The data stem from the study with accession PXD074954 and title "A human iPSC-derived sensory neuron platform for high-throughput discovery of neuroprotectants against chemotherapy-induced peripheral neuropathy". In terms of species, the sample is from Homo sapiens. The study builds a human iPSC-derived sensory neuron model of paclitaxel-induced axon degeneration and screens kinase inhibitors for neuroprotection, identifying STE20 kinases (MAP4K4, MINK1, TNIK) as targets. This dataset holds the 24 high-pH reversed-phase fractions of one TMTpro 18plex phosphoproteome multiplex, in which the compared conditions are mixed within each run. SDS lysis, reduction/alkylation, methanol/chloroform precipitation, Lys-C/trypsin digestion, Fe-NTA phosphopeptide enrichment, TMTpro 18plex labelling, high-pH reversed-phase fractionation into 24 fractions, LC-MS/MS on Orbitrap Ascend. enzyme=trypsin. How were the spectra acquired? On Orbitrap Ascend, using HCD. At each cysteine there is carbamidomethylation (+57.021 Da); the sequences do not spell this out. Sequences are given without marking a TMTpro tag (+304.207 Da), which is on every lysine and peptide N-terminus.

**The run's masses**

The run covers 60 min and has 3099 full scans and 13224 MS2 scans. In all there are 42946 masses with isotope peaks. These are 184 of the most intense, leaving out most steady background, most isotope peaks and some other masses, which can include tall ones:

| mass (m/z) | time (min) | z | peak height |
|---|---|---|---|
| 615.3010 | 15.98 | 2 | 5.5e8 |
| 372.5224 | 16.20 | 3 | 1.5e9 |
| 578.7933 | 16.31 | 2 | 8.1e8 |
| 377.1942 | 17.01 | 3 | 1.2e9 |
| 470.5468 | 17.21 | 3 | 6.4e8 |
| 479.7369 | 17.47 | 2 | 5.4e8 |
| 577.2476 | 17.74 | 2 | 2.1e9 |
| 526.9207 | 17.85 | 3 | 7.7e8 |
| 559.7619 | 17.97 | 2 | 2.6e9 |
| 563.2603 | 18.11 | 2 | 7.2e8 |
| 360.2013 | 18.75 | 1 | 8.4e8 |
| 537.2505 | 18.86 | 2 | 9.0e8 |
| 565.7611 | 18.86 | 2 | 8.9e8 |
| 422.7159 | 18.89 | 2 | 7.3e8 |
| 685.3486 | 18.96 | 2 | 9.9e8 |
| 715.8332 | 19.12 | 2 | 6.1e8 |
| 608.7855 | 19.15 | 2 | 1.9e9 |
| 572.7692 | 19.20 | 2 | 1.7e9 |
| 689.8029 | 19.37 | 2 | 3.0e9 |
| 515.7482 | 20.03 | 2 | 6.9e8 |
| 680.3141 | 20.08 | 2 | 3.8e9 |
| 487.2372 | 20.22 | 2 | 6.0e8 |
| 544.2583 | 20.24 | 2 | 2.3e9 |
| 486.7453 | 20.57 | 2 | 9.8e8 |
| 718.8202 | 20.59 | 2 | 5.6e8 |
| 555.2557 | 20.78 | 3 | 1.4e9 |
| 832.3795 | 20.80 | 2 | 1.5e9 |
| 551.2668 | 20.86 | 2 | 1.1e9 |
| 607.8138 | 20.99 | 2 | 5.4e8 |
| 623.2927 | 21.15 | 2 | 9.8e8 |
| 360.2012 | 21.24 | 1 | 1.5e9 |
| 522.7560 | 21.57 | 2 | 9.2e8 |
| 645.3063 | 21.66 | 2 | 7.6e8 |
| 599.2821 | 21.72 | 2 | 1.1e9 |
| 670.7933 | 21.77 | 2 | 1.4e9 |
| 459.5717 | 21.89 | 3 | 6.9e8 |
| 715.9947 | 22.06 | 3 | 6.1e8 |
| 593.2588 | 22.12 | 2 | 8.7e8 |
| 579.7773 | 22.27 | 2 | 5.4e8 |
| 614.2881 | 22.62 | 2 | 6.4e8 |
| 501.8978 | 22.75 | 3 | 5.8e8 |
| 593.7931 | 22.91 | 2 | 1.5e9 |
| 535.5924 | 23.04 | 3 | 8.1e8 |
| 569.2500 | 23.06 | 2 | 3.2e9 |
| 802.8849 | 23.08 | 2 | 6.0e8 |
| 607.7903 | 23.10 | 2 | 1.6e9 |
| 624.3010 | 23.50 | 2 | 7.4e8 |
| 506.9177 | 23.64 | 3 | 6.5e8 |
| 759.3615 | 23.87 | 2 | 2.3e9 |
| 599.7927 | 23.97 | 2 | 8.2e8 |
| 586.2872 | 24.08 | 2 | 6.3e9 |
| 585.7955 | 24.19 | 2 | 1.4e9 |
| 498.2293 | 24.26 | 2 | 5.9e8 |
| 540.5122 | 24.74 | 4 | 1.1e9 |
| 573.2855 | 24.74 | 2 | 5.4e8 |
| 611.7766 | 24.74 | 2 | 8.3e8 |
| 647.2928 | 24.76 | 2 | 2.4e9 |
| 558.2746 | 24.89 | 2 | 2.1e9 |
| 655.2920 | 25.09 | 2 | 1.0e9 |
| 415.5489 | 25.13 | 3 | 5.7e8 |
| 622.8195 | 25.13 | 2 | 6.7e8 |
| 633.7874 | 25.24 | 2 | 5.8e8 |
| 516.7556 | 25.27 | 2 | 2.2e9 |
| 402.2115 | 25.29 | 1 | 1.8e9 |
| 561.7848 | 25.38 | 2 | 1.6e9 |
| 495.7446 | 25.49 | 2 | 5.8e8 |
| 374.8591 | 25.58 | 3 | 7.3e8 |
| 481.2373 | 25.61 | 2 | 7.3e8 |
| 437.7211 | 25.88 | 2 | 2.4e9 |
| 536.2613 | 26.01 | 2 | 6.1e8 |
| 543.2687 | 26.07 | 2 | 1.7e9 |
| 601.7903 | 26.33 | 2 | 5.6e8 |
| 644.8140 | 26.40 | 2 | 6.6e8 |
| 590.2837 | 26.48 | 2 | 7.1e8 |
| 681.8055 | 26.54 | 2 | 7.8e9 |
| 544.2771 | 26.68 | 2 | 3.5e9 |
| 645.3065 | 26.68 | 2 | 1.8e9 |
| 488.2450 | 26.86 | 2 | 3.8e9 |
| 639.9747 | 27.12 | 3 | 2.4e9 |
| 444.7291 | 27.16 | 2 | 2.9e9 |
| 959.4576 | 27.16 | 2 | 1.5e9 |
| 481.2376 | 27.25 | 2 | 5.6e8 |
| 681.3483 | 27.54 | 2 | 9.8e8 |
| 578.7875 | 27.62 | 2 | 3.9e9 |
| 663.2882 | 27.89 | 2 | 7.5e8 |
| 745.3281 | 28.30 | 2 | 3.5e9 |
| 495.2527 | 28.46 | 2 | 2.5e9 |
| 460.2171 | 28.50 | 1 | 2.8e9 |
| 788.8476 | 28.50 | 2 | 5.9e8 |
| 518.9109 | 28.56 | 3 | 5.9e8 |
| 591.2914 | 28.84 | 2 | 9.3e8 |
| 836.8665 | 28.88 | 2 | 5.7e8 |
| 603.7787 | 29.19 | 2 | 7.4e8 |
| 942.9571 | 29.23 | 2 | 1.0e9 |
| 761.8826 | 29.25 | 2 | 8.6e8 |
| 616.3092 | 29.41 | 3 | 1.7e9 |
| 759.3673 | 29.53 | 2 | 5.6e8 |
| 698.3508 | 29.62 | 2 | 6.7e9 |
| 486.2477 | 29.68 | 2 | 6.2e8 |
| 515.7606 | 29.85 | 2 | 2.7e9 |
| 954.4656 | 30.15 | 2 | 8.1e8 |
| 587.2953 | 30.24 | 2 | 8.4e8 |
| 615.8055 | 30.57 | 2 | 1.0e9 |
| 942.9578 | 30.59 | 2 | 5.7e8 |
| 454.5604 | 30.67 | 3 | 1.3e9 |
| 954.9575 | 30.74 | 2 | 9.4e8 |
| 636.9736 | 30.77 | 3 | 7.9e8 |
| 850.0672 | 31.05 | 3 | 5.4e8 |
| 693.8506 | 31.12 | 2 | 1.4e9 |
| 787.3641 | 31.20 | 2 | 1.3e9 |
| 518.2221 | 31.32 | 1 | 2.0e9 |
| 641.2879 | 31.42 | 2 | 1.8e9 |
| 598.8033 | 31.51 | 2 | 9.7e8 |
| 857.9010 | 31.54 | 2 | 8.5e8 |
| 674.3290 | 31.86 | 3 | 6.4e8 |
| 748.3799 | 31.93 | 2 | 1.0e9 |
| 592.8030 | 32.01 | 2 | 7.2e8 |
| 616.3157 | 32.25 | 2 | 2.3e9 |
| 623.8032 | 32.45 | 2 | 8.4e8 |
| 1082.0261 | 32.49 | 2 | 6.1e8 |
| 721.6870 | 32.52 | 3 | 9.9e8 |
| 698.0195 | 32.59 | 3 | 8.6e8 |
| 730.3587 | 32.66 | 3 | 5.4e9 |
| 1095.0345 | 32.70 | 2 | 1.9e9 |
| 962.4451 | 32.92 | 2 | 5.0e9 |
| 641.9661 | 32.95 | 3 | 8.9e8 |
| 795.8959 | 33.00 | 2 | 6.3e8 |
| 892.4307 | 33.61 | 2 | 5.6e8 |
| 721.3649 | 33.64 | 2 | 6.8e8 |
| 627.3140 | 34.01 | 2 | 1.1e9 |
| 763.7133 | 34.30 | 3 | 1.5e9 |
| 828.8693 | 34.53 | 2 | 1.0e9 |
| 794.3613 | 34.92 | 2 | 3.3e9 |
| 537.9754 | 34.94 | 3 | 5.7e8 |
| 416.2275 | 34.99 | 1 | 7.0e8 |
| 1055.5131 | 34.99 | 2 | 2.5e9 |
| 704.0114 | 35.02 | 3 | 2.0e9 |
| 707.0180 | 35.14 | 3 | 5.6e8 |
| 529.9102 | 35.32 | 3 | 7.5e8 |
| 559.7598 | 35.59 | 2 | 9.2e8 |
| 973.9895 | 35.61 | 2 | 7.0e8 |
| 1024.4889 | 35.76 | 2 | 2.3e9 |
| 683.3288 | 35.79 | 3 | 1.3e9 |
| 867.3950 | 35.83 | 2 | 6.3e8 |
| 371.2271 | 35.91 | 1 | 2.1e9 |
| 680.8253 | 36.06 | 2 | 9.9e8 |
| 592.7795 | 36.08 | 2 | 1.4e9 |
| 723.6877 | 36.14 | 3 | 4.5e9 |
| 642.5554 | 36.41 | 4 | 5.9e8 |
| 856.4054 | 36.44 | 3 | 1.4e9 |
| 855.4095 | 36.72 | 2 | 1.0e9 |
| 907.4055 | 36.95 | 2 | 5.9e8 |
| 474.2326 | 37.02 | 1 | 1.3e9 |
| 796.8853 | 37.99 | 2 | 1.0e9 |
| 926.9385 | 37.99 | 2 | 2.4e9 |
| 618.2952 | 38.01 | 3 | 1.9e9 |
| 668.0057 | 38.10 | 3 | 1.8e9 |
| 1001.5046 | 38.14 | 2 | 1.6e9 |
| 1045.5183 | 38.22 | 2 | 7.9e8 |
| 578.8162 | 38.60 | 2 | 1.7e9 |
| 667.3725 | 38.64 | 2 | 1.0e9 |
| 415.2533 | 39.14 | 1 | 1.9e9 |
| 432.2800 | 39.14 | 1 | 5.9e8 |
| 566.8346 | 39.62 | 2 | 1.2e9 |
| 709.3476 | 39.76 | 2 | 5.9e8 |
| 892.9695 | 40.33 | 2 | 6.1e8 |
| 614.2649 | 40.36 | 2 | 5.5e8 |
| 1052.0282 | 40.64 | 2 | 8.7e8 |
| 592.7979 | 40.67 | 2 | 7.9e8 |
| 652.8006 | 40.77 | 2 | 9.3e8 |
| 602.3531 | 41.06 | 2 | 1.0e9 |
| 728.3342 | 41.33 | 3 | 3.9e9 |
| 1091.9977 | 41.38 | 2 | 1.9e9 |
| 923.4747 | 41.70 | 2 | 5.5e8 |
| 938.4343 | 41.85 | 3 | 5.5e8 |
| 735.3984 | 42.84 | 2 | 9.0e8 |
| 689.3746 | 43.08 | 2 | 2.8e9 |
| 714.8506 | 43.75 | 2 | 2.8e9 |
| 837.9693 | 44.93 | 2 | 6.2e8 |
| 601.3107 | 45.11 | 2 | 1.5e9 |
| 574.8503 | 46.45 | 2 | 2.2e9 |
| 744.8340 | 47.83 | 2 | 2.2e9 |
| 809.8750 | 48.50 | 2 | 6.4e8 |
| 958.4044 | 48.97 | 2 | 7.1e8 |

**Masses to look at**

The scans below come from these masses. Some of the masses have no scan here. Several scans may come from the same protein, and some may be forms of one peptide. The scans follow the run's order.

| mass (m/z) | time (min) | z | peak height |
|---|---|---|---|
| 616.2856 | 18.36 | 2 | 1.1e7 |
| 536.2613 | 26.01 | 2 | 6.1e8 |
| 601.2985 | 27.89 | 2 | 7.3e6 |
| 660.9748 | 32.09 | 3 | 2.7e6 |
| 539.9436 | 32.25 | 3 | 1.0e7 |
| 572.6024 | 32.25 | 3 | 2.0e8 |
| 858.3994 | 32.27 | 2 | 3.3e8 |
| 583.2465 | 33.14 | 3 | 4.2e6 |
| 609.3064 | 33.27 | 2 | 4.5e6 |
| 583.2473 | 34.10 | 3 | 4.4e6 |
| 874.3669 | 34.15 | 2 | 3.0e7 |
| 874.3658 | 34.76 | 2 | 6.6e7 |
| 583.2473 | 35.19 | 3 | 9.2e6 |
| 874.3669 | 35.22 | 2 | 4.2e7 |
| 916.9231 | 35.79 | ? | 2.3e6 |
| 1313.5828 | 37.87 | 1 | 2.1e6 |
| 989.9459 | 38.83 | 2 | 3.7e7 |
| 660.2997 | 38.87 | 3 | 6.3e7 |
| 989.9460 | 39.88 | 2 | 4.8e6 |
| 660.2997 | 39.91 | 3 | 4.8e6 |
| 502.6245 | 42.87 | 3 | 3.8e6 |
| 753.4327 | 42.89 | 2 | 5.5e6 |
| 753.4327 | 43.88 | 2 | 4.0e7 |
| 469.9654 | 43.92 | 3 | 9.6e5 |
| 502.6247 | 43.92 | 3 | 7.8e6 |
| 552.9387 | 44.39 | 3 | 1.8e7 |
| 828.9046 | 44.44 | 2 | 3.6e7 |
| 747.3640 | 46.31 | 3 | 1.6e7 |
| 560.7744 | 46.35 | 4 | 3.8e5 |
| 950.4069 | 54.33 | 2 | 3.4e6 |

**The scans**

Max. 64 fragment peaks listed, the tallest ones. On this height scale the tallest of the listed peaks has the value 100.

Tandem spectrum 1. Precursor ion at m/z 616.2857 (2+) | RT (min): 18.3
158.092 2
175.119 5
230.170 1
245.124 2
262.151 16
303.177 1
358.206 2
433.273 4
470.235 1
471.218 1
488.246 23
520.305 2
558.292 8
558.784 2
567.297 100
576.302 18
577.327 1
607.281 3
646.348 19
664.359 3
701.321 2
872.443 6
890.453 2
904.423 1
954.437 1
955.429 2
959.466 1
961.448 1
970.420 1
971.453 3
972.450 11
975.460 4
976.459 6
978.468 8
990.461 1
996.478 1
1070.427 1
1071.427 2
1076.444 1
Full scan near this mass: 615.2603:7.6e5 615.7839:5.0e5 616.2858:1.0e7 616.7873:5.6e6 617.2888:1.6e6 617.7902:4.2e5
Top candidate: QSGS(+79.97)PESR
Probability: 0.99
Source protein: Nuclear receptor coactivator 7 (NCOA7, Q8NI08)
What each peak is: 567.297 precursor-H3PO4++, 488.246 y4, 646.348 b4-H3PO4, 262.151 y2, 872.443 b6-H3PO4, 175.119 y1, 433.273 b1, 607.281 precursor-H2O++, 701.321 y7-H3PO4, 158.092 y1-NH3, 520.305 b2, 245.124 y2-NH3, 470.235 y4-H2O, 970.420 b6, 577.327 b3, 471.218 y4-NH3

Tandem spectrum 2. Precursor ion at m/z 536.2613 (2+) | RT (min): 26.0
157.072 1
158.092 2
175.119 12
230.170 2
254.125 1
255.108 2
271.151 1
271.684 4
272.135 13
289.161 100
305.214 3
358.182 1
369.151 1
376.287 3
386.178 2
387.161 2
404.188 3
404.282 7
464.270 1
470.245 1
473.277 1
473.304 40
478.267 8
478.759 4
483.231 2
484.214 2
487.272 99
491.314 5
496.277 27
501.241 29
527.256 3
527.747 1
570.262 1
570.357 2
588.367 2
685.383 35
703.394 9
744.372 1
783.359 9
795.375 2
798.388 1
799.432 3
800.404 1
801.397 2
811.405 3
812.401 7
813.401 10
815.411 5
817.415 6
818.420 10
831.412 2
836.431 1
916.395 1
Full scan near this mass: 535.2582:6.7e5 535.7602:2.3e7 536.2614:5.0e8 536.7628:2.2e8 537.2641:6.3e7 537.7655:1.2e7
Top candidate: none found

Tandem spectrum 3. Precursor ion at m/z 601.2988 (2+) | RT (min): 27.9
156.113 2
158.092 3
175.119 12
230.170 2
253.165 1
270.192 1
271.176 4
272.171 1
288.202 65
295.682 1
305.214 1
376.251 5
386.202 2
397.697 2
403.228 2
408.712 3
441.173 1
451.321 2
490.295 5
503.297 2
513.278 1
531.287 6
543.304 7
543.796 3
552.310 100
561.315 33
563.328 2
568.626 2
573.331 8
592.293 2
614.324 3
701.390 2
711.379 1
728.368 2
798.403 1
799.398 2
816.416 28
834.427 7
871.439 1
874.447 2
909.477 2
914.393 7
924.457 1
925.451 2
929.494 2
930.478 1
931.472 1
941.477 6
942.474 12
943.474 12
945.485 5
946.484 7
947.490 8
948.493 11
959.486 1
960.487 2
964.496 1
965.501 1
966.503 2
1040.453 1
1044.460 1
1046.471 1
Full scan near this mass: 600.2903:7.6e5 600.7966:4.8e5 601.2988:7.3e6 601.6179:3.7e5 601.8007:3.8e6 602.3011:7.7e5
Top candidate: ANT(+79.97)QDLR
Probability: 0.99
Source protein: Rho-associated protein kinase 1 (ROCK1, Q13464)
What each peak is: 552.310 precursor-H3PO4++, 288.202 y2, 816.416 b5-H3PO4, 175.119 y1, 573.331 b3-H3PO4, 914.393 b5, 531.287 y4, 490.295 b2, 376.251 b1, 271.176 y2-NH3, 158.092 y1-NH3, 614.324 y5-H3PO4, 403.228 y3, 701.390 b4-H3PO4, 728.368 y6-H3PO4, 929.494 b6-H3PO4, 386.202 y3-NH3, 592.293 precursor-H2O++, 513.278 y4-H2O, 305.214 cleaved tag, 270.192 y2-H2O

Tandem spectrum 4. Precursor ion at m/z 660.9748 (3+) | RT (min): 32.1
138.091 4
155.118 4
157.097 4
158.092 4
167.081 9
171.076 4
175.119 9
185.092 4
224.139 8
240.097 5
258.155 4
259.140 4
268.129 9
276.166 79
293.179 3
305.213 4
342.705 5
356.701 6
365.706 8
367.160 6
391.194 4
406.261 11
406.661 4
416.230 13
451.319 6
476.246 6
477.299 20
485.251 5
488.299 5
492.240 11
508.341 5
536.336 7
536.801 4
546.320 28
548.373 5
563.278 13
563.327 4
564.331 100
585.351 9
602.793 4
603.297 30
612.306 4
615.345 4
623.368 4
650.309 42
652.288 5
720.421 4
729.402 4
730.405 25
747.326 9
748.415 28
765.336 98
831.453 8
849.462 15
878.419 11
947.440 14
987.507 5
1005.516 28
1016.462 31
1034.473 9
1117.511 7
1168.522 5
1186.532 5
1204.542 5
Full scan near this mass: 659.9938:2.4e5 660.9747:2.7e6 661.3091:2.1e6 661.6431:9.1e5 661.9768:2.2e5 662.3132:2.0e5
Top candidate: TASPSTSS(+79.97)IDSATDTR
Probability: 0.80
Also possible: TASPSTS(+79.97)SIDSATDTR (0.15)
Localization is not certain.
Source protein: Arf-GAP with coiled-coil, ANK repeat and PH domain-containing protein 3 (ACAP3, Q96P50)
What each peak is (best match): 564.331 b3, 765.336 y7, 276.166 y2, 650.309 y6, 546.320 b3-H2O, 748.415 b5, 1005.516 b8-H3PO4, 730.405 b5-H2O, 477.299 b2, 849.462 b6, 947.440 y9-H3PO4, 563.278 y5, 878.419 y8, 492.240 y4, 406.261 b1, 175.119 y1, 1034.473 y10-H3PO4, 167.081 SP-H2O internal, 747.326 y7-H2O, 831.453 b6-H2O, 536.336 a3, 259.140 y2-NH3, 157.097 SP-CO internal, 391.194 y3, 158.092 y1-NH3, 720.421 a5, 185.092 SP internal, 305.213 cleaved tag, 258.155 y2-H2O

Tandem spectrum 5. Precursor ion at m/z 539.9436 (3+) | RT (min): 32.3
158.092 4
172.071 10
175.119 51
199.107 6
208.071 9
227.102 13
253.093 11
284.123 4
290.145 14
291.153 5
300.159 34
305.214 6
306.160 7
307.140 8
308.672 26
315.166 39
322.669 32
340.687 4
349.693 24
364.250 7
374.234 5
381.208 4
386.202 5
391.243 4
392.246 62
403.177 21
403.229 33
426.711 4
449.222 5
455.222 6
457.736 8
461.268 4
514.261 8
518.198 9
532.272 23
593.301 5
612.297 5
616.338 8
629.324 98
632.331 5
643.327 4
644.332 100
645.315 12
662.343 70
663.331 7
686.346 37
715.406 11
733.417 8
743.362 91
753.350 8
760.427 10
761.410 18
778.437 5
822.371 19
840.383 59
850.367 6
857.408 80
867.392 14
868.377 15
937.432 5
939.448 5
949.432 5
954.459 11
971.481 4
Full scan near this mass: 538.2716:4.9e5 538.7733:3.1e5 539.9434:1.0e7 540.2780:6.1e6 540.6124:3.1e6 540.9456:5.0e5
Top candidate: SS(-18.01)SNVNGGPELDR
Probability: 0.40
Also possible: SSS(-18.01)NVNGGPELDR (0.35); S(-18.01)SSNVNGGPELDR (0.10)
Localization is not certain.
Source protein: Serine/threonine-protein kinase DCLK2 (DCLK2, Q8N568)
What each peak is (best match): 644.332 b4-H2O, 629.324 y5, 743.362 y7, 857.408 y8, 662.343 b4, 392.246 b1, 840.383 y8-NH3, 175.119 y1, 315.166 y5++, 686.346 y6, 403.229 y3, 532.272 y4, 761.410 b5, 290.145 y2, 227.102 PE internal, 645.315 b4-NH3, 172.071 NG internal, 514.261 y4-H2O, 733.417 a5, 364.250 a1, 306.160 y5-H2O++, 199.107 PE-CO internal, 305.214 cleaved tag, 939.448 y9-NH3, 386.202 y3-NH3, 612.297 y5-NH3, 284.123 GPE internal, 971.481 b8-H2O, 158.092 y1-NH3, 461.268 b2

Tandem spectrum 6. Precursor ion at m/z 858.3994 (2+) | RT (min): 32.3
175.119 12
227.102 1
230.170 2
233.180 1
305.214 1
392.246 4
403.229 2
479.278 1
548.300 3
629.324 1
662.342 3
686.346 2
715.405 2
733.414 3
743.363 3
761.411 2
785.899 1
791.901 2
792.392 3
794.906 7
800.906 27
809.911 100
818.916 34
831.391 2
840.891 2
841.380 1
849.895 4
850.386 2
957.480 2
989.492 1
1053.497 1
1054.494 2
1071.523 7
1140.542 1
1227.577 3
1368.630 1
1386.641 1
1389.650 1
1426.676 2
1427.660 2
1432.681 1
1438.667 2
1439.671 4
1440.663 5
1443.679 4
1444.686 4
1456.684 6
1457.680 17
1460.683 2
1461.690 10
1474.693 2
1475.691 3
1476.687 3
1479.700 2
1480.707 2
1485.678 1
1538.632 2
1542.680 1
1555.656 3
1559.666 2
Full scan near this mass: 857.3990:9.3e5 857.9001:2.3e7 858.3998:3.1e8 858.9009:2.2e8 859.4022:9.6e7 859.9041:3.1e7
Top candidate: SSS(+79.97)NVNGGPELDR
Probability: 0.85
Also possible: another sequence or form (0.15)
Source protein: Serine/threonine-protein kinase DCLK2 (DCLK2, Q8N568)
What each peak is: 175.119 y1, 392.246 b1, 548.300 b3-H3PO4, 662.342 b4-H3PO4, 743.363 y7, 403.229 y3, 686.346 y6, 761.411 b5-H3PO4, 479.278 b2, 629.324 y5, 841.380 b5-H2O, 305.214 cleaved tag, 989.492 b8-H3PO4, 1053.497 y10-NH3

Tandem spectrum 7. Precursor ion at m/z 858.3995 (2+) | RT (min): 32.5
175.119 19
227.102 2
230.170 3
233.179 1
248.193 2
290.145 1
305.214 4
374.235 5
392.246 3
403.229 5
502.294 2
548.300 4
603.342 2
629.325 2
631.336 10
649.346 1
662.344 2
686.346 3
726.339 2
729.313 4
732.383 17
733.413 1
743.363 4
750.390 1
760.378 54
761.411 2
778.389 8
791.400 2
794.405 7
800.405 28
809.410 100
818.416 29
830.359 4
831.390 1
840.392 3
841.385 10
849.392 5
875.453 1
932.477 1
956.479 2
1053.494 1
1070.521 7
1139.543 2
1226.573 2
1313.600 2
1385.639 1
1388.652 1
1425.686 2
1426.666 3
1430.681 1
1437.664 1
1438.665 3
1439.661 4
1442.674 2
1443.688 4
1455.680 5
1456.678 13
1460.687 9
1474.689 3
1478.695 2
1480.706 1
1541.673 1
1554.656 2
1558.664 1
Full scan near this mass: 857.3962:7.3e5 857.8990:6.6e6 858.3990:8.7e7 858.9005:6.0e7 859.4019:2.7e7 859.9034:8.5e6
The same precursor as scan 6 and at about the same time. Shared peaks include that scan's b1, y1, y3, y5, y6 and y7.
Top candidate: SSS(+79.97)NVNGGPELDR
Probability: 0.75
Also possible: SS(+79.97)SNVNGGPELDR (0.20)
Localization is not certain.
Source protein: Serine/threonine-protein kinase DCLK2 (DCLK2, Q8N568)
What each peak is (best match): 809.410 precursor-H3PO4++, 175.119 y1, 1070.521 y10, 403.229 y3, 849.392 precursor-H2O++, 743.363 y7, 305.214 cleaved tag, 548.300 b3-H3PO4, 392.246 b1, 686.346 y6, 840.392 y8-NH3, 956.479 y9, 629.325 y5, 1139.543 y11-H3PO4, 227.102 PE internal, 1226.573 y12-H3PO4, 662.344 b4-H3PO4, 761.411 b5-H3PO4, 726.339 y7-NH3, 875.453 b6-H3PO4, 1541.673 b12, 1053.494 y10-NH3, 932.477 b7-H3PO4, 290.145 y2

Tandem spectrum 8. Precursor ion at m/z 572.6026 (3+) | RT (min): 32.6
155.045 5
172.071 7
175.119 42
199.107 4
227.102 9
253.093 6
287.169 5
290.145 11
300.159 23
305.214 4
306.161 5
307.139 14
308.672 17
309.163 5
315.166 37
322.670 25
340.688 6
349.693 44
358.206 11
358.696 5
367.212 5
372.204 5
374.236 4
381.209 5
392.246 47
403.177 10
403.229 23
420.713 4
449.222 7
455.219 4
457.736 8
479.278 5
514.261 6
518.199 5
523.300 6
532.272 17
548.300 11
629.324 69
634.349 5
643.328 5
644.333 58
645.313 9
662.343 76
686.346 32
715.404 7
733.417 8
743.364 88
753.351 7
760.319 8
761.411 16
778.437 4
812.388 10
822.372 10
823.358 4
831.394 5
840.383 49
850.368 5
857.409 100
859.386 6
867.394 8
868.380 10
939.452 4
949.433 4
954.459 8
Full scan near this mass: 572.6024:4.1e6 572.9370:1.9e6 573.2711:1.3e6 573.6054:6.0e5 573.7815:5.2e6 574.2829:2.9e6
The same neutral mass as scan 6, in a different charge state and at about the same time. The peaks in common include that scan's b1, b2, y1, y3, y5, y6 and y7.
Top candidate: SSS(+79.97)NVNGGPELDR
Probability: 0.95
Source protein: Serine/threonine-protein kinase DCLK2 (DCLK2, Q8N568)
What each peak is: 857.409 y8, 743.364 y7, 662.343 b4-H3PO4, 629.324 y5, 840.383 y8-NH3, 392.246 b1, 175.119 y1, 315.166 y5++, 686.346 y6, 403.229 y3, 532.272 y4, 761.411 b5-H3PO4, 548.300 b3-H3PO4, 290.145 y2, 227.102 PE internal, 760.319 b4, 172.071 NG internal, 514.261 y4-H2O, 859.386 b5, 306.161 y5-H2O++, 831.394 a5, 479.278 b2, 305.214 cleaved tag, 939.452 y9-NH3, 199.107 PE-CO internal

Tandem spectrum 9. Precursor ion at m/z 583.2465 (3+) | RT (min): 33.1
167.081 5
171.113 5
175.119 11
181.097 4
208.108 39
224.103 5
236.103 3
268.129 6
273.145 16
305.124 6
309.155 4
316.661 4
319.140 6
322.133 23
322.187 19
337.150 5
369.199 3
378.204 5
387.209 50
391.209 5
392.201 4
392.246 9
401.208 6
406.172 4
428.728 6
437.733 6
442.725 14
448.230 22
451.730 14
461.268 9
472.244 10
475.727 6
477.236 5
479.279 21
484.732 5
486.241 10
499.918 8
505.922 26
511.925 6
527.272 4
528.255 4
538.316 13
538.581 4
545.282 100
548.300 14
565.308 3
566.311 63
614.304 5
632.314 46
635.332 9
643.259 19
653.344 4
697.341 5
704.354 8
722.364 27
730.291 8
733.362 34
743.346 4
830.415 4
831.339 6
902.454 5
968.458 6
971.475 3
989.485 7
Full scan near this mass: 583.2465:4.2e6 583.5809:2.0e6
Top candidate: SSSSS(+79.97)PTSPGS(+79.97)FR
Probability: 0.98
Source protein: Serine/threonine-protein kinase DCLK2 (DCLK2, Q8N568)
What each peak is: 545.282 y5-H3PO4, 566.311 b3, 632.314 y6-H3PO4, 733.362 y7-H3PO4, 722.364 b5-H3PO4, 322.133 y5++, 448.230 y4-H3PO4, 479.279 b2, 322.187 y2, 643.259 y5, 273.145 y5-H3PO4++, 548.300 b3-H2O, 538.316 a3, 175.119 y1, 635.332 b4-H2O, 461.268 b2-H2O, 392.246 b1, 730.291 y6, 831.339 y7, 391.209 y3-H3PO4, 653.344 b4, 830.415 y8-H3PO4, 316.661 y6-H3PO4++

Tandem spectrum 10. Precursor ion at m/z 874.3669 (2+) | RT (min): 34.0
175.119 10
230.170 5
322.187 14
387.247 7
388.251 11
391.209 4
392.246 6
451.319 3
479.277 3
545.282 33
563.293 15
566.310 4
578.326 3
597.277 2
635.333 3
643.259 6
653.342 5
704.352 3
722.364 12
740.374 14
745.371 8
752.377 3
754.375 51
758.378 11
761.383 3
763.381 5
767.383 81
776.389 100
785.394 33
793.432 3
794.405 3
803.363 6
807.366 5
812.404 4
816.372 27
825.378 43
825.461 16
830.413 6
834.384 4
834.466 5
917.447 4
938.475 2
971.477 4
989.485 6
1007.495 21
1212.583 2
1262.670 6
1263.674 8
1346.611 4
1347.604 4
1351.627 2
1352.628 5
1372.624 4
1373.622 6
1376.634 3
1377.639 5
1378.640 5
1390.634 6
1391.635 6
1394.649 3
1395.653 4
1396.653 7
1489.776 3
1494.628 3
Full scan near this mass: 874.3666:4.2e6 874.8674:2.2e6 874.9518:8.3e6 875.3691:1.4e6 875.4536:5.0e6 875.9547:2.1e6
Same neutral mass as scan 9, at another charge. A modification may sit on another residue here, which would move the fragments between the two sites. The peaks in common include scan 9's b1, b2, b3, b4, y1, y2 and y5.
Top candidate: SSSSSPTS(+79.97)PGS(+79.97)FR
Probability: 0.90
Source protein: Serine/threonine-protein kinase DCLK2 (DCLK2, Q8N568)
What each peak is: 825.378 precursor-H3PO4++, 545.282 y5-H3PO4, 1007.495 b8-H3PO4, 740.374 b5, 322.187 y2, 722.364 b5-H2O, 175.119 y1, 643.259 y5, 392.246 b1, 653.342 b4, 391.209 y3-H3PO4, 566.310 b3, 635.333 b4-H2O, 479.277 b2, 938.475 b7

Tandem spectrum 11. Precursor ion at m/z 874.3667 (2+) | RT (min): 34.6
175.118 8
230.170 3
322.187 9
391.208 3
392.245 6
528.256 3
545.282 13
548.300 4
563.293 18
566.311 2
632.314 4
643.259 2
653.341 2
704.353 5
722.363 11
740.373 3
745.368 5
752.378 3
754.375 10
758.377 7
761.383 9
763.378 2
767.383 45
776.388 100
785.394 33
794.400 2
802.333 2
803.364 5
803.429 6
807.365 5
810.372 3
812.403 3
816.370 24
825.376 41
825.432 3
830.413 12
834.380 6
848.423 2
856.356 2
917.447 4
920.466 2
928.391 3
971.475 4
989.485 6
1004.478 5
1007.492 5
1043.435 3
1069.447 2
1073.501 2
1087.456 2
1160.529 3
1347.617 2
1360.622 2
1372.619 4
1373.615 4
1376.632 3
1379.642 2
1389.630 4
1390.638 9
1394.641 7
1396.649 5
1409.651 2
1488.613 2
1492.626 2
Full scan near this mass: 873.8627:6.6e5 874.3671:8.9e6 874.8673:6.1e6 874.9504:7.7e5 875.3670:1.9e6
Top candidate: SSSSS(+79.97)PTSPGS(+79.97)FR
Probability: 0.35
Also possible: SSS(+79.97)SSPTSPGS(+79.97)FR (0.30); SS(+79.97)SSSPTSPGS(+79.97)FR (0.15); SSSS(+79.97)SPTSPGS(+79.97)FR (0.05)
Localization is not certain.
Source protein: Serine/threonine-protein kinase DCLK2 (DCLK2, Q8N568)
What each peak is (best match): 825.376 precursor-H3PO4++, 545.282 y5-H3PO4, 830.413 y8-H3PO4, 722.363 b5-H3PO4, 322.187 y2, 175.118 y1, 392.245 b1, 1007.492 b8-H3PO4, 548.300 b3-H2O, 632.314 y6-H3PO4, 928.391 y8, 391.208 y3-H3PO4, 643.259 y5, 566.311 b3, 1087.456 b8-H2O, 802.333 b5-H2O, 653.341 b4, 920.466 b7-H3PO4

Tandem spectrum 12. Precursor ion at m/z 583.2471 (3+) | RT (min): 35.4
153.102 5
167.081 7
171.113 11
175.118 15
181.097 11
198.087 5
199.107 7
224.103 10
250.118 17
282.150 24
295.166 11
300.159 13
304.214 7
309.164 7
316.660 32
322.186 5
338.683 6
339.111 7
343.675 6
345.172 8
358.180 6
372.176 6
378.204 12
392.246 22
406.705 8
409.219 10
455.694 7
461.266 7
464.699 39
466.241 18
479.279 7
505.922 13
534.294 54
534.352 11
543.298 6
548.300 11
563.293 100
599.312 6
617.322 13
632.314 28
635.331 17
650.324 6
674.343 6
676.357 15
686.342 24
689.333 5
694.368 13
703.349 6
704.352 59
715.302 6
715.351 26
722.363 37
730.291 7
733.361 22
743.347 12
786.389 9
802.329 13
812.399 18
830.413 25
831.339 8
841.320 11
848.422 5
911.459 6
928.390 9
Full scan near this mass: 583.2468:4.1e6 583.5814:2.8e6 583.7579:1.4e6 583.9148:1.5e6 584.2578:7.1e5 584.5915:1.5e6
The same neutral mass as scan 10, in a different charge state. A modification may sit on another residue here, which would move the fragments between the two sites. Recurring here: scan 10's b1, b2, y1 and y2.
Top candidate: SSS(+79.97)SSPTS(+79.97)PGSFR
Probability: 0.65
Also possible: SSSS(+79.97)SPTS(+79.97)PGSFR (0.15); SSSSS(+79.97)PTS(+79.97)PGSFR (0.10); SS(+79.97)SSSPTS(+79.97)PGSFR (0.10)
Localization is not certain.
Source protein: Serine/threonine-protein kinase DCLK2 (DCLK2, Q8N568)
What each peak is (best match): 563.293 y5, 464.699 y8++, 722.363 b5-H3PO4, 316.660 y6-H3PO4++, 632.314 y6-H3PO4, 830.413 y8-H3PO4, 282.150 y5++, 733.361 y7-H3PO4, 392.246 b1, 466.241 y4, 635.331 b4-H3PO4, 175.118 y1, 802.329 b5-H2O, 548.300 b3-H3PO4, 181.097 PT-H2O internal, 171.113 PT-CO internal, 409.219 y3, 928.390 y8, 831.339 y7, 461.266 b2-H2O, 479.279 b2, 199.107 PT internal, 730.291 y6, 455.694 y8-H2O++, 715.302 b4-H2O, 322.186 y2

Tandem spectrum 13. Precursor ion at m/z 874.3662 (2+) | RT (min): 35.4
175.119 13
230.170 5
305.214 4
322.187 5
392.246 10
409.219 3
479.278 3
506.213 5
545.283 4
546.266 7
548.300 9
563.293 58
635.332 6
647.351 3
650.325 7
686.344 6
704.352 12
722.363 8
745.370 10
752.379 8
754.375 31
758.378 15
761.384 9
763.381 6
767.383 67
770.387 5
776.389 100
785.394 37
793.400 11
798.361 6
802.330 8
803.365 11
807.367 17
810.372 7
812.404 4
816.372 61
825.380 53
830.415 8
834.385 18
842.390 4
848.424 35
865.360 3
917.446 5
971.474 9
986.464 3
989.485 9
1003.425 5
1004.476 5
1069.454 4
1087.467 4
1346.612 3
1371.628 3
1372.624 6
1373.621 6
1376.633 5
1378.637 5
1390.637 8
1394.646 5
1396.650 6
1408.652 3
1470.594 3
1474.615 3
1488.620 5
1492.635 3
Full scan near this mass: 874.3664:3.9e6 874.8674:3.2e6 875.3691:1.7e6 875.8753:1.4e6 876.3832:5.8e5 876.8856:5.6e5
Same neutral mass as scan 9, in a different charge state, but 2 min later. A modification may sit on another residue here, which would move the fragments between the two sites. Shared peaks include scan 9's b1, b2, y1 and y2.
Top candidate: SSS(+79.97)SS(+79.97)PTSPGSFR
Probability: 0.90
Source protein: Serine/threonine-protein kinase DCLK2 (DCLK2, Q8N568)
What each peak is: 563.293 y5, 825.380 precursor-H3PO4++, 848.424 y8, 175.119 y1, 392.246 b1, 548.300 b3-H3PO4, 802.330 b5-H3PO4, 830.415 y8-H2O, 546.266 y5-NH3, 650.325 y6, 635.332 b4-H3PO4, 917.446 y9-H3PO4, 322.187 y2, 1004.476 y10-H3PO4, 305.214 cleaved tag, 1087.467 b8-H3PO4, 545.283 y5-H2O, 479.278 b2, 409.219 y3, 865.360 precursor-H2O++

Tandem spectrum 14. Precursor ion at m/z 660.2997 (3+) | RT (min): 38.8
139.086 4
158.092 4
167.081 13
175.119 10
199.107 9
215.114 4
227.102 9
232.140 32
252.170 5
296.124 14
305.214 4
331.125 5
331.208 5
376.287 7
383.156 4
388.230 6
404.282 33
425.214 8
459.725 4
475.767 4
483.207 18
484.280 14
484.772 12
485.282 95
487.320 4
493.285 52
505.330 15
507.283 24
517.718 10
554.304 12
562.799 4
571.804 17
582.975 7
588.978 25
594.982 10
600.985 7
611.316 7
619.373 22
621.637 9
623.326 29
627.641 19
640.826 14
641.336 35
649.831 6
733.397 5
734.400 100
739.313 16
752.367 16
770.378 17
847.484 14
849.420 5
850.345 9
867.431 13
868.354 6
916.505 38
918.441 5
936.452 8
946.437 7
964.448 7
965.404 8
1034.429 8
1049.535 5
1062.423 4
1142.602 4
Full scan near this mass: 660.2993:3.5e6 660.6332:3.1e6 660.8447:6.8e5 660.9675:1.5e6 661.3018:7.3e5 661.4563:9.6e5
Top candidate: VTNDIS(+79.97)PESS(+79.97)PGVGR
Probability: 0.98
Source protein: Pericentriolar material 1 protein (PCM1, Q15154)
What each peak is: 734.400 b4, 485.282 y5, 916.505 b6-H3PO4, 641.336 y7-H3PO4, 404.282 b1, 232.140 y2, 619.373 b3, 627.641 precursor-H3PO4+++, 483.207 y9++, 770.378 y8-H3PO4, 739.313 y7, 505.330 b2, 847.484 b5, 867.431 y9-H3PO4, 554.304 y6-H3PO4, 175.119 y1, 517.718 y10-H3PO4++, 850.345 y8-H2O, 199.107 PE-CO internal, 227.102 PE internal, 965.404 y9, 1034.429 y10-H3PO4, 376.287 a1, 388.230 y4, 868.354 y8, 331.208 y3, 331.125 TND internal, 1142.602 b8-H3PO4, 215.114 y2-NH3, 158.092 y1-NH3, 305.214 cleaved tag, 487.320 b2-H2O

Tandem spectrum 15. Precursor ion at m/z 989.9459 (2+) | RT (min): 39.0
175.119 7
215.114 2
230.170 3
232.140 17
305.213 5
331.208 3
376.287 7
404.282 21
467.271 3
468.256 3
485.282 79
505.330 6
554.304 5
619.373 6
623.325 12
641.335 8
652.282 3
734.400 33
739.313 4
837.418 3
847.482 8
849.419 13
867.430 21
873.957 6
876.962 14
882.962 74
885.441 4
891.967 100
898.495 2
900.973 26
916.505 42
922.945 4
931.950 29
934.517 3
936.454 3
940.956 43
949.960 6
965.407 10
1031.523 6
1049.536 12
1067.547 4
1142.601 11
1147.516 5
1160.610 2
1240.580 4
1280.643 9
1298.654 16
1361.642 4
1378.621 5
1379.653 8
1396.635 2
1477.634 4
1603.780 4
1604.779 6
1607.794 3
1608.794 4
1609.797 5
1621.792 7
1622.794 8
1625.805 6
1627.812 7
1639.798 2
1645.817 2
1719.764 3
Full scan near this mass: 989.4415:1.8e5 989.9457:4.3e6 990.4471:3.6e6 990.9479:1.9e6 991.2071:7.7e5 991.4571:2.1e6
Same neutral mass as scan 14, in a different charge state and at about the same time. The peaks in common include scan 14's b4, b5, y1, y2, y3, y5, y7 and y9.
Top candidate: VTNDIS(+79.97)PESS(+79.97)PGVGR
Probability: 0.99
Source protein: Pericentriolar material 1 protein (PCM1, Q15154)
What each peak is: 485.282 y5, 940.956 precursor-H3PO4++, 916.505 b6-H3PO4, 734.400 b4, 867.430 y9-H3PO4, 404.282 b1, 232.140 y2, 1142.601 b8-H3PO4, 965.407 y9, 847.482 b5, 641.335 y7-H3PO4, 376.287 a1, 175.119 y1, 505.330 b2, 619.373 b3, 1147.516 y11-H3PO4, 305.213 cleaved tag, 554.304 y6-H3PO4, 1240.580 b8, 739.313 y7, 1477.634 y14-H3PO4, 468.256 y5-NH3, 331.208 y3, 652.282 y6, 215.114 y2-NH3, 1396.635 b10-H3PO4

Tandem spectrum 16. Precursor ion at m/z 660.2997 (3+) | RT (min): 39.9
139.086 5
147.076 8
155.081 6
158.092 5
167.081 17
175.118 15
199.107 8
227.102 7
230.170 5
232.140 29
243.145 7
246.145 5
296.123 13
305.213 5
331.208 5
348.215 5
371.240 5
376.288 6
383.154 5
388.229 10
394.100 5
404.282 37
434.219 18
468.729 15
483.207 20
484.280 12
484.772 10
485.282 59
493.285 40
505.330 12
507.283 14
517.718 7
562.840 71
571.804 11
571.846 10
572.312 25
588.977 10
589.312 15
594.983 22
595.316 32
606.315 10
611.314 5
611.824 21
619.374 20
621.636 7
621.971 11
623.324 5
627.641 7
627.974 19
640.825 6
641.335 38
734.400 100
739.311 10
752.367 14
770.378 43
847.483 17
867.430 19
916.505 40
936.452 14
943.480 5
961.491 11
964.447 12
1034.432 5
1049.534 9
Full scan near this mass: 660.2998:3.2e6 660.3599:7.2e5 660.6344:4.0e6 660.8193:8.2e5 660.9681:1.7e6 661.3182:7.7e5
The same precursor as scan 14. A modification may sit on another residue here, which would move the fragments between the two sites. Shared peaks include that scan's b5, y1, y2, y3, y4, y5, y7 and y9++.
Top candidate: VTNDIS(+79.97)PES(+79.97)SPGVGR
Probability: 0.75
Also possible: VTNDIS(+79.97)PESS(+79.97)PGVGR (0.20)
Localization is not certain.
Source protein: Pericentriolar material 1 protein (PCM1, Q15154)
What each peak is (best match): 734.400 b4, 485.282 y5, 770.378 y8-H3PO4, 916.505 b6-H3PO4, 641.335 y7-H3PO4, 404.282 b1, 232.140 y2, 572.312 y6, 483.207 y9++, 619.374 b3, 867.430 y9-H3PO4, 434.219 y9-H3PO4++, 847.483 b5, 175.118 y1, 505.330 b2, 739.311 y7, 388.229 y4, 199.107 PE-CO internal, 517.718 y10-H3PO4++, 627.641 precursor-H3PO4+++, 243.145 y5++, 227.102 PE internal, 155.081 PG internal, 376.288 a1, 158.092 y1-NH3, 305.213 cleaved tag, 1034.432 y10-H3PO4, 394.100 S(+79.97)PE internal, 331.208 y3

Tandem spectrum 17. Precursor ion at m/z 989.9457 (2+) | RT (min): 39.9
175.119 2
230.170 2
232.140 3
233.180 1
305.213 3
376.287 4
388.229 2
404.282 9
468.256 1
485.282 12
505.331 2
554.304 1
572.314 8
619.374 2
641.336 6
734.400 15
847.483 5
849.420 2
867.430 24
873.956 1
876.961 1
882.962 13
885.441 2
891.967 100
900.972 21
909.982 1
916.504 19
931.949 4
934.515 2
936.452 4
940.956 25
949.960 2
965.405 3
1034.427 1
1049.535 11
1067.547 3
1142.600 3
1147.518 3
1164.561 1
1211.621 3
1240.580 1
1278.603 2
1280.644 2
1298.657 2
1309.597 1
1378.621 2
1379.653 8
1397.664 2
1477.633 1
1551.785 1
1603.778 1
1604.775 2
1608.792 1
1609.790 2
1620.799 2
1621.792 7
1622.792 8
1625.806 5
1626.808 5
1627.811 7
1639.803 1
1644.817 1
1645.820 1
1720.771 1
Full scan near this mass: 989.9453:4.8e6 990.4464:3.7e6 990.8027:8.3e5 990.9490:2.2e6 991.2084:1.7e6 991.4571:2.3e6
Same precursor as scan 15. A modification may sit on another residue here, which would move the fragments between the two sites. The peaks in common include that scan's b3, b4, b5, b8, y1, y2, y5 and y9.
Top candidate: VTNDIS(+79.97)PES(+79.97)SPGVGR
Probability: 0.85
Also possible: VTNDIS(+79.97)PESS(+79.97)PGVGR (0.10)
Localization is not certain.
Source protein: Pericentriolar material 1 protein (PCM1, Q15154)
What each peak is (best match): 940.956 precursor-H3PO4++, 867.430 y9-H3PO4, 916.504 b6-H3PO4, 734.400 b4, 485.282 y5, 404.282 b1, 572.314 y6, 641.336 y7-H3PO4, 847.483 b5, 376.287 a1, 232.140 y2, 965.405 y9, 1147.518 y11-H3PO4, 1142.600 b8-H3PO4, 305.213 cleaved tag, 505.331 b2, 175.119 y1, 619.374 b3, 388.229 y4, 1477.633 y14-H3PO4, 1034.427 y10-H3PO4, 468.256 y5-NH3, 1309.597 b9-H3PO4, 1240.580 b8, 554.304 y6-H2O

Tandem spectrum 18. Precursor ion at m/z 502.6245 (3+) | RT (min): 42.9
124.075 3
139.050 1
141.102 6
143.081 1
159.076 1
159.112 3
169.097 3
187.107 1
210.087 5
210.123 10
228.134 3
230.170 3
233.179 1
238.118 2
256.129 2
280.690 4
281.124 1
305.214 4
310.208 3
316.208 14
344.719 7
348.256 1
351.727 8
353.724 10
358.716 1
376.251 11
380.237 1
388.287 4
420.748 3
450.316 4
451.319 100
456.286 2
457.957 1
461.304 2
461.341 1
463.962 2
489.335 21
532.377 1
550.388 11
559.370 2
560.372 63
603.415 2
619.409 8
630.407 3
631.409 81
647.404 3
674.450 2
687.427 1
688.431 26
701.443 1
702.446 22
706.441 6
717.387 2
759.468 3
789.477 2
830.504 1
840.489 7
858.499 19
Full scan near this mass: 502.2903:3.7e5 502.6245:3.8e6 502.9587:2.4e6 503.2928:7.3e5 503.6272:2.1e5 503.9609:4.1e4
Top candidate: ALAAASS(+79.97)VK
Probability: 0.99
Source protein: Serine/threonine-protein kinase DCLK2 (DCLK2, Q8N568)
What each peak is: 451.319 y1, 631.409 b4, 560.372 b3, 702.446 b5, 489.335 b2, 858.499 b7-H3PO4, 376.251 b1, 550.388 y2, 353.724 y4-H3PO4++, 619.409 y3-H3PO4, 706.441 y4-H3PO4, 305.214 cleaved tag, 310.208 y3-H3PO4++, 603.415 a4, 789.477 b6, 717.387 y3, 674.450 a5, 348.256 a1, 532.377 a3, 159.076 AS internal, 143.081 AA internal, 461.341 a2

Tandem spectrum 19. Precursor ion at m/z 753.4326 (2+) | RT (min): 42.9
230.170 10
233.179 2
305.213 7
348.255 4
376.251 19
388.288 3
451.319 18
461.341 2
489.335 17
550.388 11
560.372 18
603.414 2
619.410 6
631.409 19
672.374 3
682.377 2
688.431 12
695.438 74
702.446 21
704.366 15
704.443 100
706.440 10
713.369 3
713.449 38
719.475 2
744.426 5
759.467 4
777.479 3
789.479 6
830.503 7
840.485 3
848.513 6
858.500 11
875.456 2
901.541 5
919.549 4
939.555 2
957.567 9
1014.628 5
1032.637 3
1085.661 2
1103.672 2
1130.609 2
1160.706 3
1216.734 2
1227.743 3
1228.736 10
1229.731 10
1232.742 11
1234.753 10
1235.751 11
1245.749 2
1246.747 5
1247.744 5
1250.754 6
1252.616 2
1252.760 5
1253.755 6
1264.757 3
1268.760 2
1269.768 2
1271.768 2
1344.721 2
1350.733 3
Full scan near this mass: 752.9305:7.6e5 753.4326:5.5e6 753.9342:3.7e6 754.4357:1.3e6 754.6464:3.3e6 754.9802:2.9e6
The same neutral mass as scan 18, at another charge and at about the same time. The peaks in common include scan 18's b1, b2, b3, b4, b5, b6, y1 and y2.
Top candidate: ALAAASS(+79.97)VK
Probability: 0.99
Source protein: Serine/threonine-protein kinase DCLK2 (DCLK2, Q8N568)
What each peak is: 704.443 precursor-H3PO4++, 702.446 b5, 376.251 b1, 631.409 b4, 560.372 b3, 451.319 y1, 489.335 b2, 550.388 y2, 858.500 b7-H3PO4, 706.440 y4-H3PO4, 957.567 b8-H3PO4, 305.213 cleaved tag, 789.479 b6, 848.513 y6-H3PO4, 619.410 y3-H3PO4, 744.426 precursor-H2O++, 348.255 a1, 919.549 y7-H3PO4, 777.479 y5-H3PO4, 1032.637 y8-H3PO4, 1130.609 y8, 461.341 a2, 603.414 a4, 875.456 y5

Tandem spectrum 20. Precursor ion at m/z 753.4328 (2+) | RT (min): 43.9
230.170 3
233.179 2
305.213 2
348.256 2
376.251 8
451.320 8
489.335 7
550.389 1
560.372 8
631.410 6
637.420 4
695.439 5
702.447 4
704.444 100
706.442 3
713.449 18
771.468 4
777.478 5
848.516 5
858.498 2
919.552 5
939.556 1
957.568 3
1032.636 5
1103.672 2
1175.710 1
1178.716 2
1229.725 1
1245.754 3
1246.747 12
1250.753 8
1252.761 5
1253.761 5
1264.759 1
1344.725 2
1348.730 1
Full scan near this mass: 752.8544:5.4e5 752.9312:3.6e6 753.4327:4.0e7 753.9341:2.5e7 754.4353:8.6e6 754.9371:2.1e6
The same precursor as scan 19. A modification may sit on another residue here, which would move the fragments between the two sites. The peaks in common include that scan's b1, b2, b3, b4, b5, y1 and y2.
Top candidate: ALAAAS(+79.97)SVK
Probability: 0.98
Source protein: Serine/threonine-protein kinase DCLK2 (DCLK2, Q8N568)
What each peak is: 704.444 precursor-H3PO4++, 376.251 b1, 560.372 b3, 451.320 y1, 489.335 b2, 631.410 b4, 777.478 y5-H3PO4, 919.552 y7-H3PO4, 848.516 y6-H3PO4, 1032.636 y8-H3PO4, 637.420 y3, 771.468 b6-H3PO4, 702.447 b5, 957.568 b8-H3PO4, 706.442 y4-H3PO4, 858.498 b7-H3PO4, 305.213 cleaved tag, 348.256 a1, 550.389 y2

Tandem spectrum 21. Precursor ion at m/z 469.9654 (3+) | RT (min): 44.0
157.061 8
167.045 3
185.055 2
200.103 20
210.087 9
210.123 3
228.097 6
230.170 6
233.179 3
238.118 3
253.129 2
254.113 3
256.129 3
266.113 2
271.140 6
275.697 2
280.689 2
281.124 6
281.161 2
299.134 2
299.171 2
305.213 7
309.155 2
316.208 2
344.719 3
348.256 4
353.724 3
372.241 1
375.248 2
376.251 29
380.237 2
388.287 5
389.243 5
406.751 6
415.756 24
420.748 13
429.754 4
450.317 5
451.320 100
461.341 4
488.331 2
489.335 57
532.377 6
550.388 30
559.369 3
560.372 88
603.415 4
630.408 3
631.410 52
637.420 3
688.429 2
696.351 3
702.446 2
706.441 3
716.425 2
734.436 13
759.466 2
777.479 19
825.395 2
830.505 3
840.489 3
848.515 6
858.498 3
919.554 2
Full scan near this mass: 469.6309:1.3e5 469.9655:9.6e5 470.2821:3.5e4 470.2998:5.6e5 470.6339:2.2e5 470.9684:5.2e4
Top candidate: LAAAPTGAK
Probability: 0.95
Source protein: RNA exonuclease 1 homolog (REXO1, Q8N1G1)
What each peak is: 451.320 y1, 560.372 b3, 489.335 b2, 631.410 b4, 415.756 y6-H2O++, 777.479 y5, 305.213 cleaved tag, 532.377 a3, 848.515 y6, 389.243 y5++, 461.341 a2, 603.415 a4, 256.129 PTG internal, 238.118 PTG-H2O internal, 830.505 y6-H2O, 759.466 y5-H2O, 919.554 y7, 380.237 y5-H2O++

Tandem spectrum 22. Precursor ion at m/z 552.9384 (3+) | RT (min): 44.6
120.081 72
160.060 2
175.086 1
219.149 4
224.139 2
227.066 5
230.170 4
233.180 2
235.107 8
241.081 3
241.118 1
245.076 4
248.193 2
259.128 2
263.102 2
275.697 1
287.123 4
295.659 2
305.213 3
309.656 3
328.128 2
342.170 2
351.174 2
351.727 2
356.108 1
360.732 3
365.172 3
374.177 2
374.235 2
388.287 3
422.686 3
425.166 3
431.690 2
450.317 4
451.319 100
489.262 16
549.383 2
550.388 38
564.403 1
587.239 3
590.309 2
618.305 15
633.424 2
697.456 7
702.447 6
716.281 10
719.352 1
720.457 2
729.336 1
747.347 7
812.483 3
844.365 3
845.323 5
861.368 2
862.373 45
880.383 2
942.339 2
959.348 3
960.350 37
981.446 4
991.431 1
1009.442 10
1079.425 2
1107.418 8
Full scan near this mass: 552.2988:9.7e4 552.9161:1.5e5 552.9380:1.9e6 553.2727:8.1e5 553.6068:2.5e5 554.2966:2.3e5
Top candidate: S(+79.97)DEEDFVK
Probability: 0.99
Source protein: Pericentriolar material 1 protein (PCM1, Q15154)
What each peak is: 451.319 y1, 120.081 imm(F), 862.373 b5-H3PO4, 550.388 y2, 960.350 b5, 489.262 b2-H3PO4, 618.305 b3-H3PO4, 1009.442 b6-H3PO4, 716.281 b3, 1107.418 b6, 235.107 DF-CO internal, 747.347 b4-H3PO4, 697.456 y3, 845.323 b4, 227.066 DE-H2O internal, 245.076 DE internal, 305.213 cleaved tag, 587.239 b2, 812.483 y4, 942.339 b5-H2O, 1079.425 a6, 263.102 DF internal, 275.697 y2++

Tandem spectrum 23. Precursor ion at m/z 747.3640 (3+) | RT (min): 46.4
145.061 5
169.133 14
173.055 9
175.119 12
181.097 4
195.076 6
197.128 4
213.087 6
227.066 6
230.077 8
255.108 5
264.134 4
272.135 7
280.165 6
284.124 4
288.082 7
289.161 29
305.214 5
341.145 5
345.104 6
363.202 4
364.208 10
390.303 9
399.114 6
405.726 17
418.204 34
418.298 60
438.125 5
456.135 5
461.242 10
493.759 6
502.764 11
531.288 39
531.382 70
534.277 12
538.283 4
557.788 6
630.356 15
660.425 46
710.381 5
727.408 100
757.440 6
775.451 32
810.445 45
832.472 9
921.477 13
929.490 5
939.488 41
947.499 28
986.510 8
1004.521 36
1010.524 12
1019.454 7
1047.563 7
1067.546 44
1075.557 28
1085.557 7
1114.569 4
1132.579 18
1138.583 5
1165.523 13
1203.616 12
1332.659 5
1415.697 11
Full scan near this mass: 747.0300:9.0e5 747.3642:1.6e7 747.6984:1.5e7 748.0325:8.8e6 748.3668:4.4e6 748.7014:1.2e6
Top candidate: IIEDGDGAGAET(+79.97)PVIENR
Probability: 0.99
Source protein: a variant or close relative of Pericentriolar material 1 protein (PCM1, Q15154)
What each peak is: 727.408 y6, 531.382 b2, 418.298 b1, 660.425 b3, 810.445 y7-H3PO4, 1067.546 y10-H3PO4, 939.488 y8-H3PO4, 531.288 y4, 1004.521 b7, 418.204 y3, 775.451 b4, 289.161 y2, 1075.557 b8, 947.499 b6, 1132.579 b9, 405.726 y7-H3PO4++, 630.356 y5, 169.133 PV-CO internal, 1165.523 y10, 175.119 y1, 1010.524 y9-H3PO4, 1203.616 b10, 534.277 y10-H3PO4++, 1415.697 b12-H3PO4, 364.208 y6++, 173.055 DG internal, 390.303 a1, 832.472 b5, 986.510 b7-H2O, 230.077 GDG internal, 288.082 DGD internal, 1047.563 a8, 272.135 y2-NH3, 1019.454 y8-H2O, 345.104 DGDG internal, 757.440 b4-H2O, 1332.659 b11, 929.490 b6-H2O, 145.061 DG-CO internal, 305.214 cleaved tag, 1138.583 y11-H3PO4, 710.381 y6-NH3, 197.128 PV internal, 1114.569 b9-H2O

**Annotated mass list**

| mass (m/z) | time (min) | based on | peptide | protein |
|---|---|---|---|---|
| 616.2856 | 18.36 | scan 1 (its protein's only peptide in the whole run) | QSGS(+79.97)PESR | NCOA7 (rests on one peptide) |
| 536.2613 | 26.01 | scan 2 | unknown | - |
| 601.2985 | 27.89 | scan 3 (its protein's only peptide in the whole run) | ANT(+79.97)QDLR | ROCK1 (rests on one peptide) |
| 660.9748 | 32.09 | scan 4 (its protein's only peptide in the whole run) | TASPSTSS(+79.97)IDSATDTR (site uncertain) | ACAP3 (rests on one peptide) |
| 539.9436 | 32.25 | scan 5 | SS(-18.01)SNVNGGPELDR (site uncertain) | DCLK2 |
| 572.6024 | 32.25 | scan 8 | SSS(+79.97)NVNGGPELDR | DCLK2 |
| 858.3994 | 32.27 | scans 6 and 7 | SSS(+79.97)NVNGGPELDR | DCLK2 |
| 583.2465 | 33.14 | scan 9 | SSSSS(+79.97)PTSPGS(+79.97)FR | DCLK2 |
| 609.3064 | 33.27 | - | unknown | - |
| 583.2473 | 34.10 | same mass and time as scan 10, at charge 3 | SSSSSPTS(+79.97)PGS(+79.97)FR | DCLK2 |
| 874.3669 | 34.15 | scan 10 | SSSSSPTS(+79.97)PGS(+79.97)FR | DCLK2 |
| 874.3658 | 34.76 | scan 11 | SSSSS(+79.97)PTSPGS(+79.97)FR (site uncertain) | DCLK2 |
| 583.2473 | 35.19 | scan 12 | SSS(+79.97)SSPTS(+79.97)PGSFR (site uncertain) | DCLK2 |
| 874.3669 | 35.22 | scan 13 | SSS(+79.97)SS(+79.97)PTSPGSFR | DCLK2 |
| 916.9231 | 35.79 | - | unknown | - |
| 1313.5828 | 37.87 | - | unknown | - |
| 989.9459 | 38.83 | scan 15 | VTNDIS(+79.97)PESS(+79.97)PGVGR | PCM1 |
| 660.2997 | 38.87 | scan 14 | VTNDIS(+79.97)PESS(+79.97)PGVGR | PCM1 |
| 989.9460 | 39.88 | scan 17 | VTNDIS(+79.97)PES(+79.97)SPGVGR (site uncertain) | PCM1 |
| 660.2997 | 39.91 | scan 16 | VTNDIS(+79.97)PES(+79.97)SPGVGR (site uncertain) | PCM1 |
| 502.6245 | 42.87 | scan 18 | ALAAASS(+79.97)VK | DCLK2 |
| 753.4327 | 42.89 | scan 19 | ALAAASS(+79.97)VK | DCLK2 |
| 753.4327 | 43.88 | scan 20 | ALAAAS(+79.97)SVK | DCLK2 |
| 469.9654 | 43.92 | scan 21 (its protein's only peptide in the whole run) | LAAAPTGAK | REXO1 (rests on one peptide) |
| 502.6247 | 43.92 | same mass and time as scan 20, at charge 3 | ALAAAS(+79.97)SVK | DCLK2 |
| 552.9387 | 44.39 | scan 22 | S(+79.97)DEEDFVK | PCM1 |
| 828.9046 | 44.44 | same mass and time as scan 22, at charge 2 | S(+79.97)DEEDFVK | PCM1 |
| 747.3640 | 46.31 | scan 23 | IIEDGDGAGAET(+79.97)PVIENR | a variant or close relative of PCM1 |
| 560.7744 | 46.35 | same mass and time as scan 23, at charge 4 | IIEDGDGAGAET(+79.97)PVIENR | a variant or close relative of PCM1 |
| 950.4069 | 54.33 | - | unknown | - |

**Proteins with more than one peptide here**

- Scans 5, 6, 7, 8, 9, 10, 11, 12, 13, 18, 19 and 20: 3 peptides of Serine/threonine-protein kinase DCLK2 (DCLK2, Q8N568). These scans cover residues 176-184, 337-349 and 360-372 of its 766 residues.
- Scans 14, 15, 16, 17, 22 and 23: 3 peptides of Pericentriolar material 1 protein (PCM1, Q15154) or of its close relatives.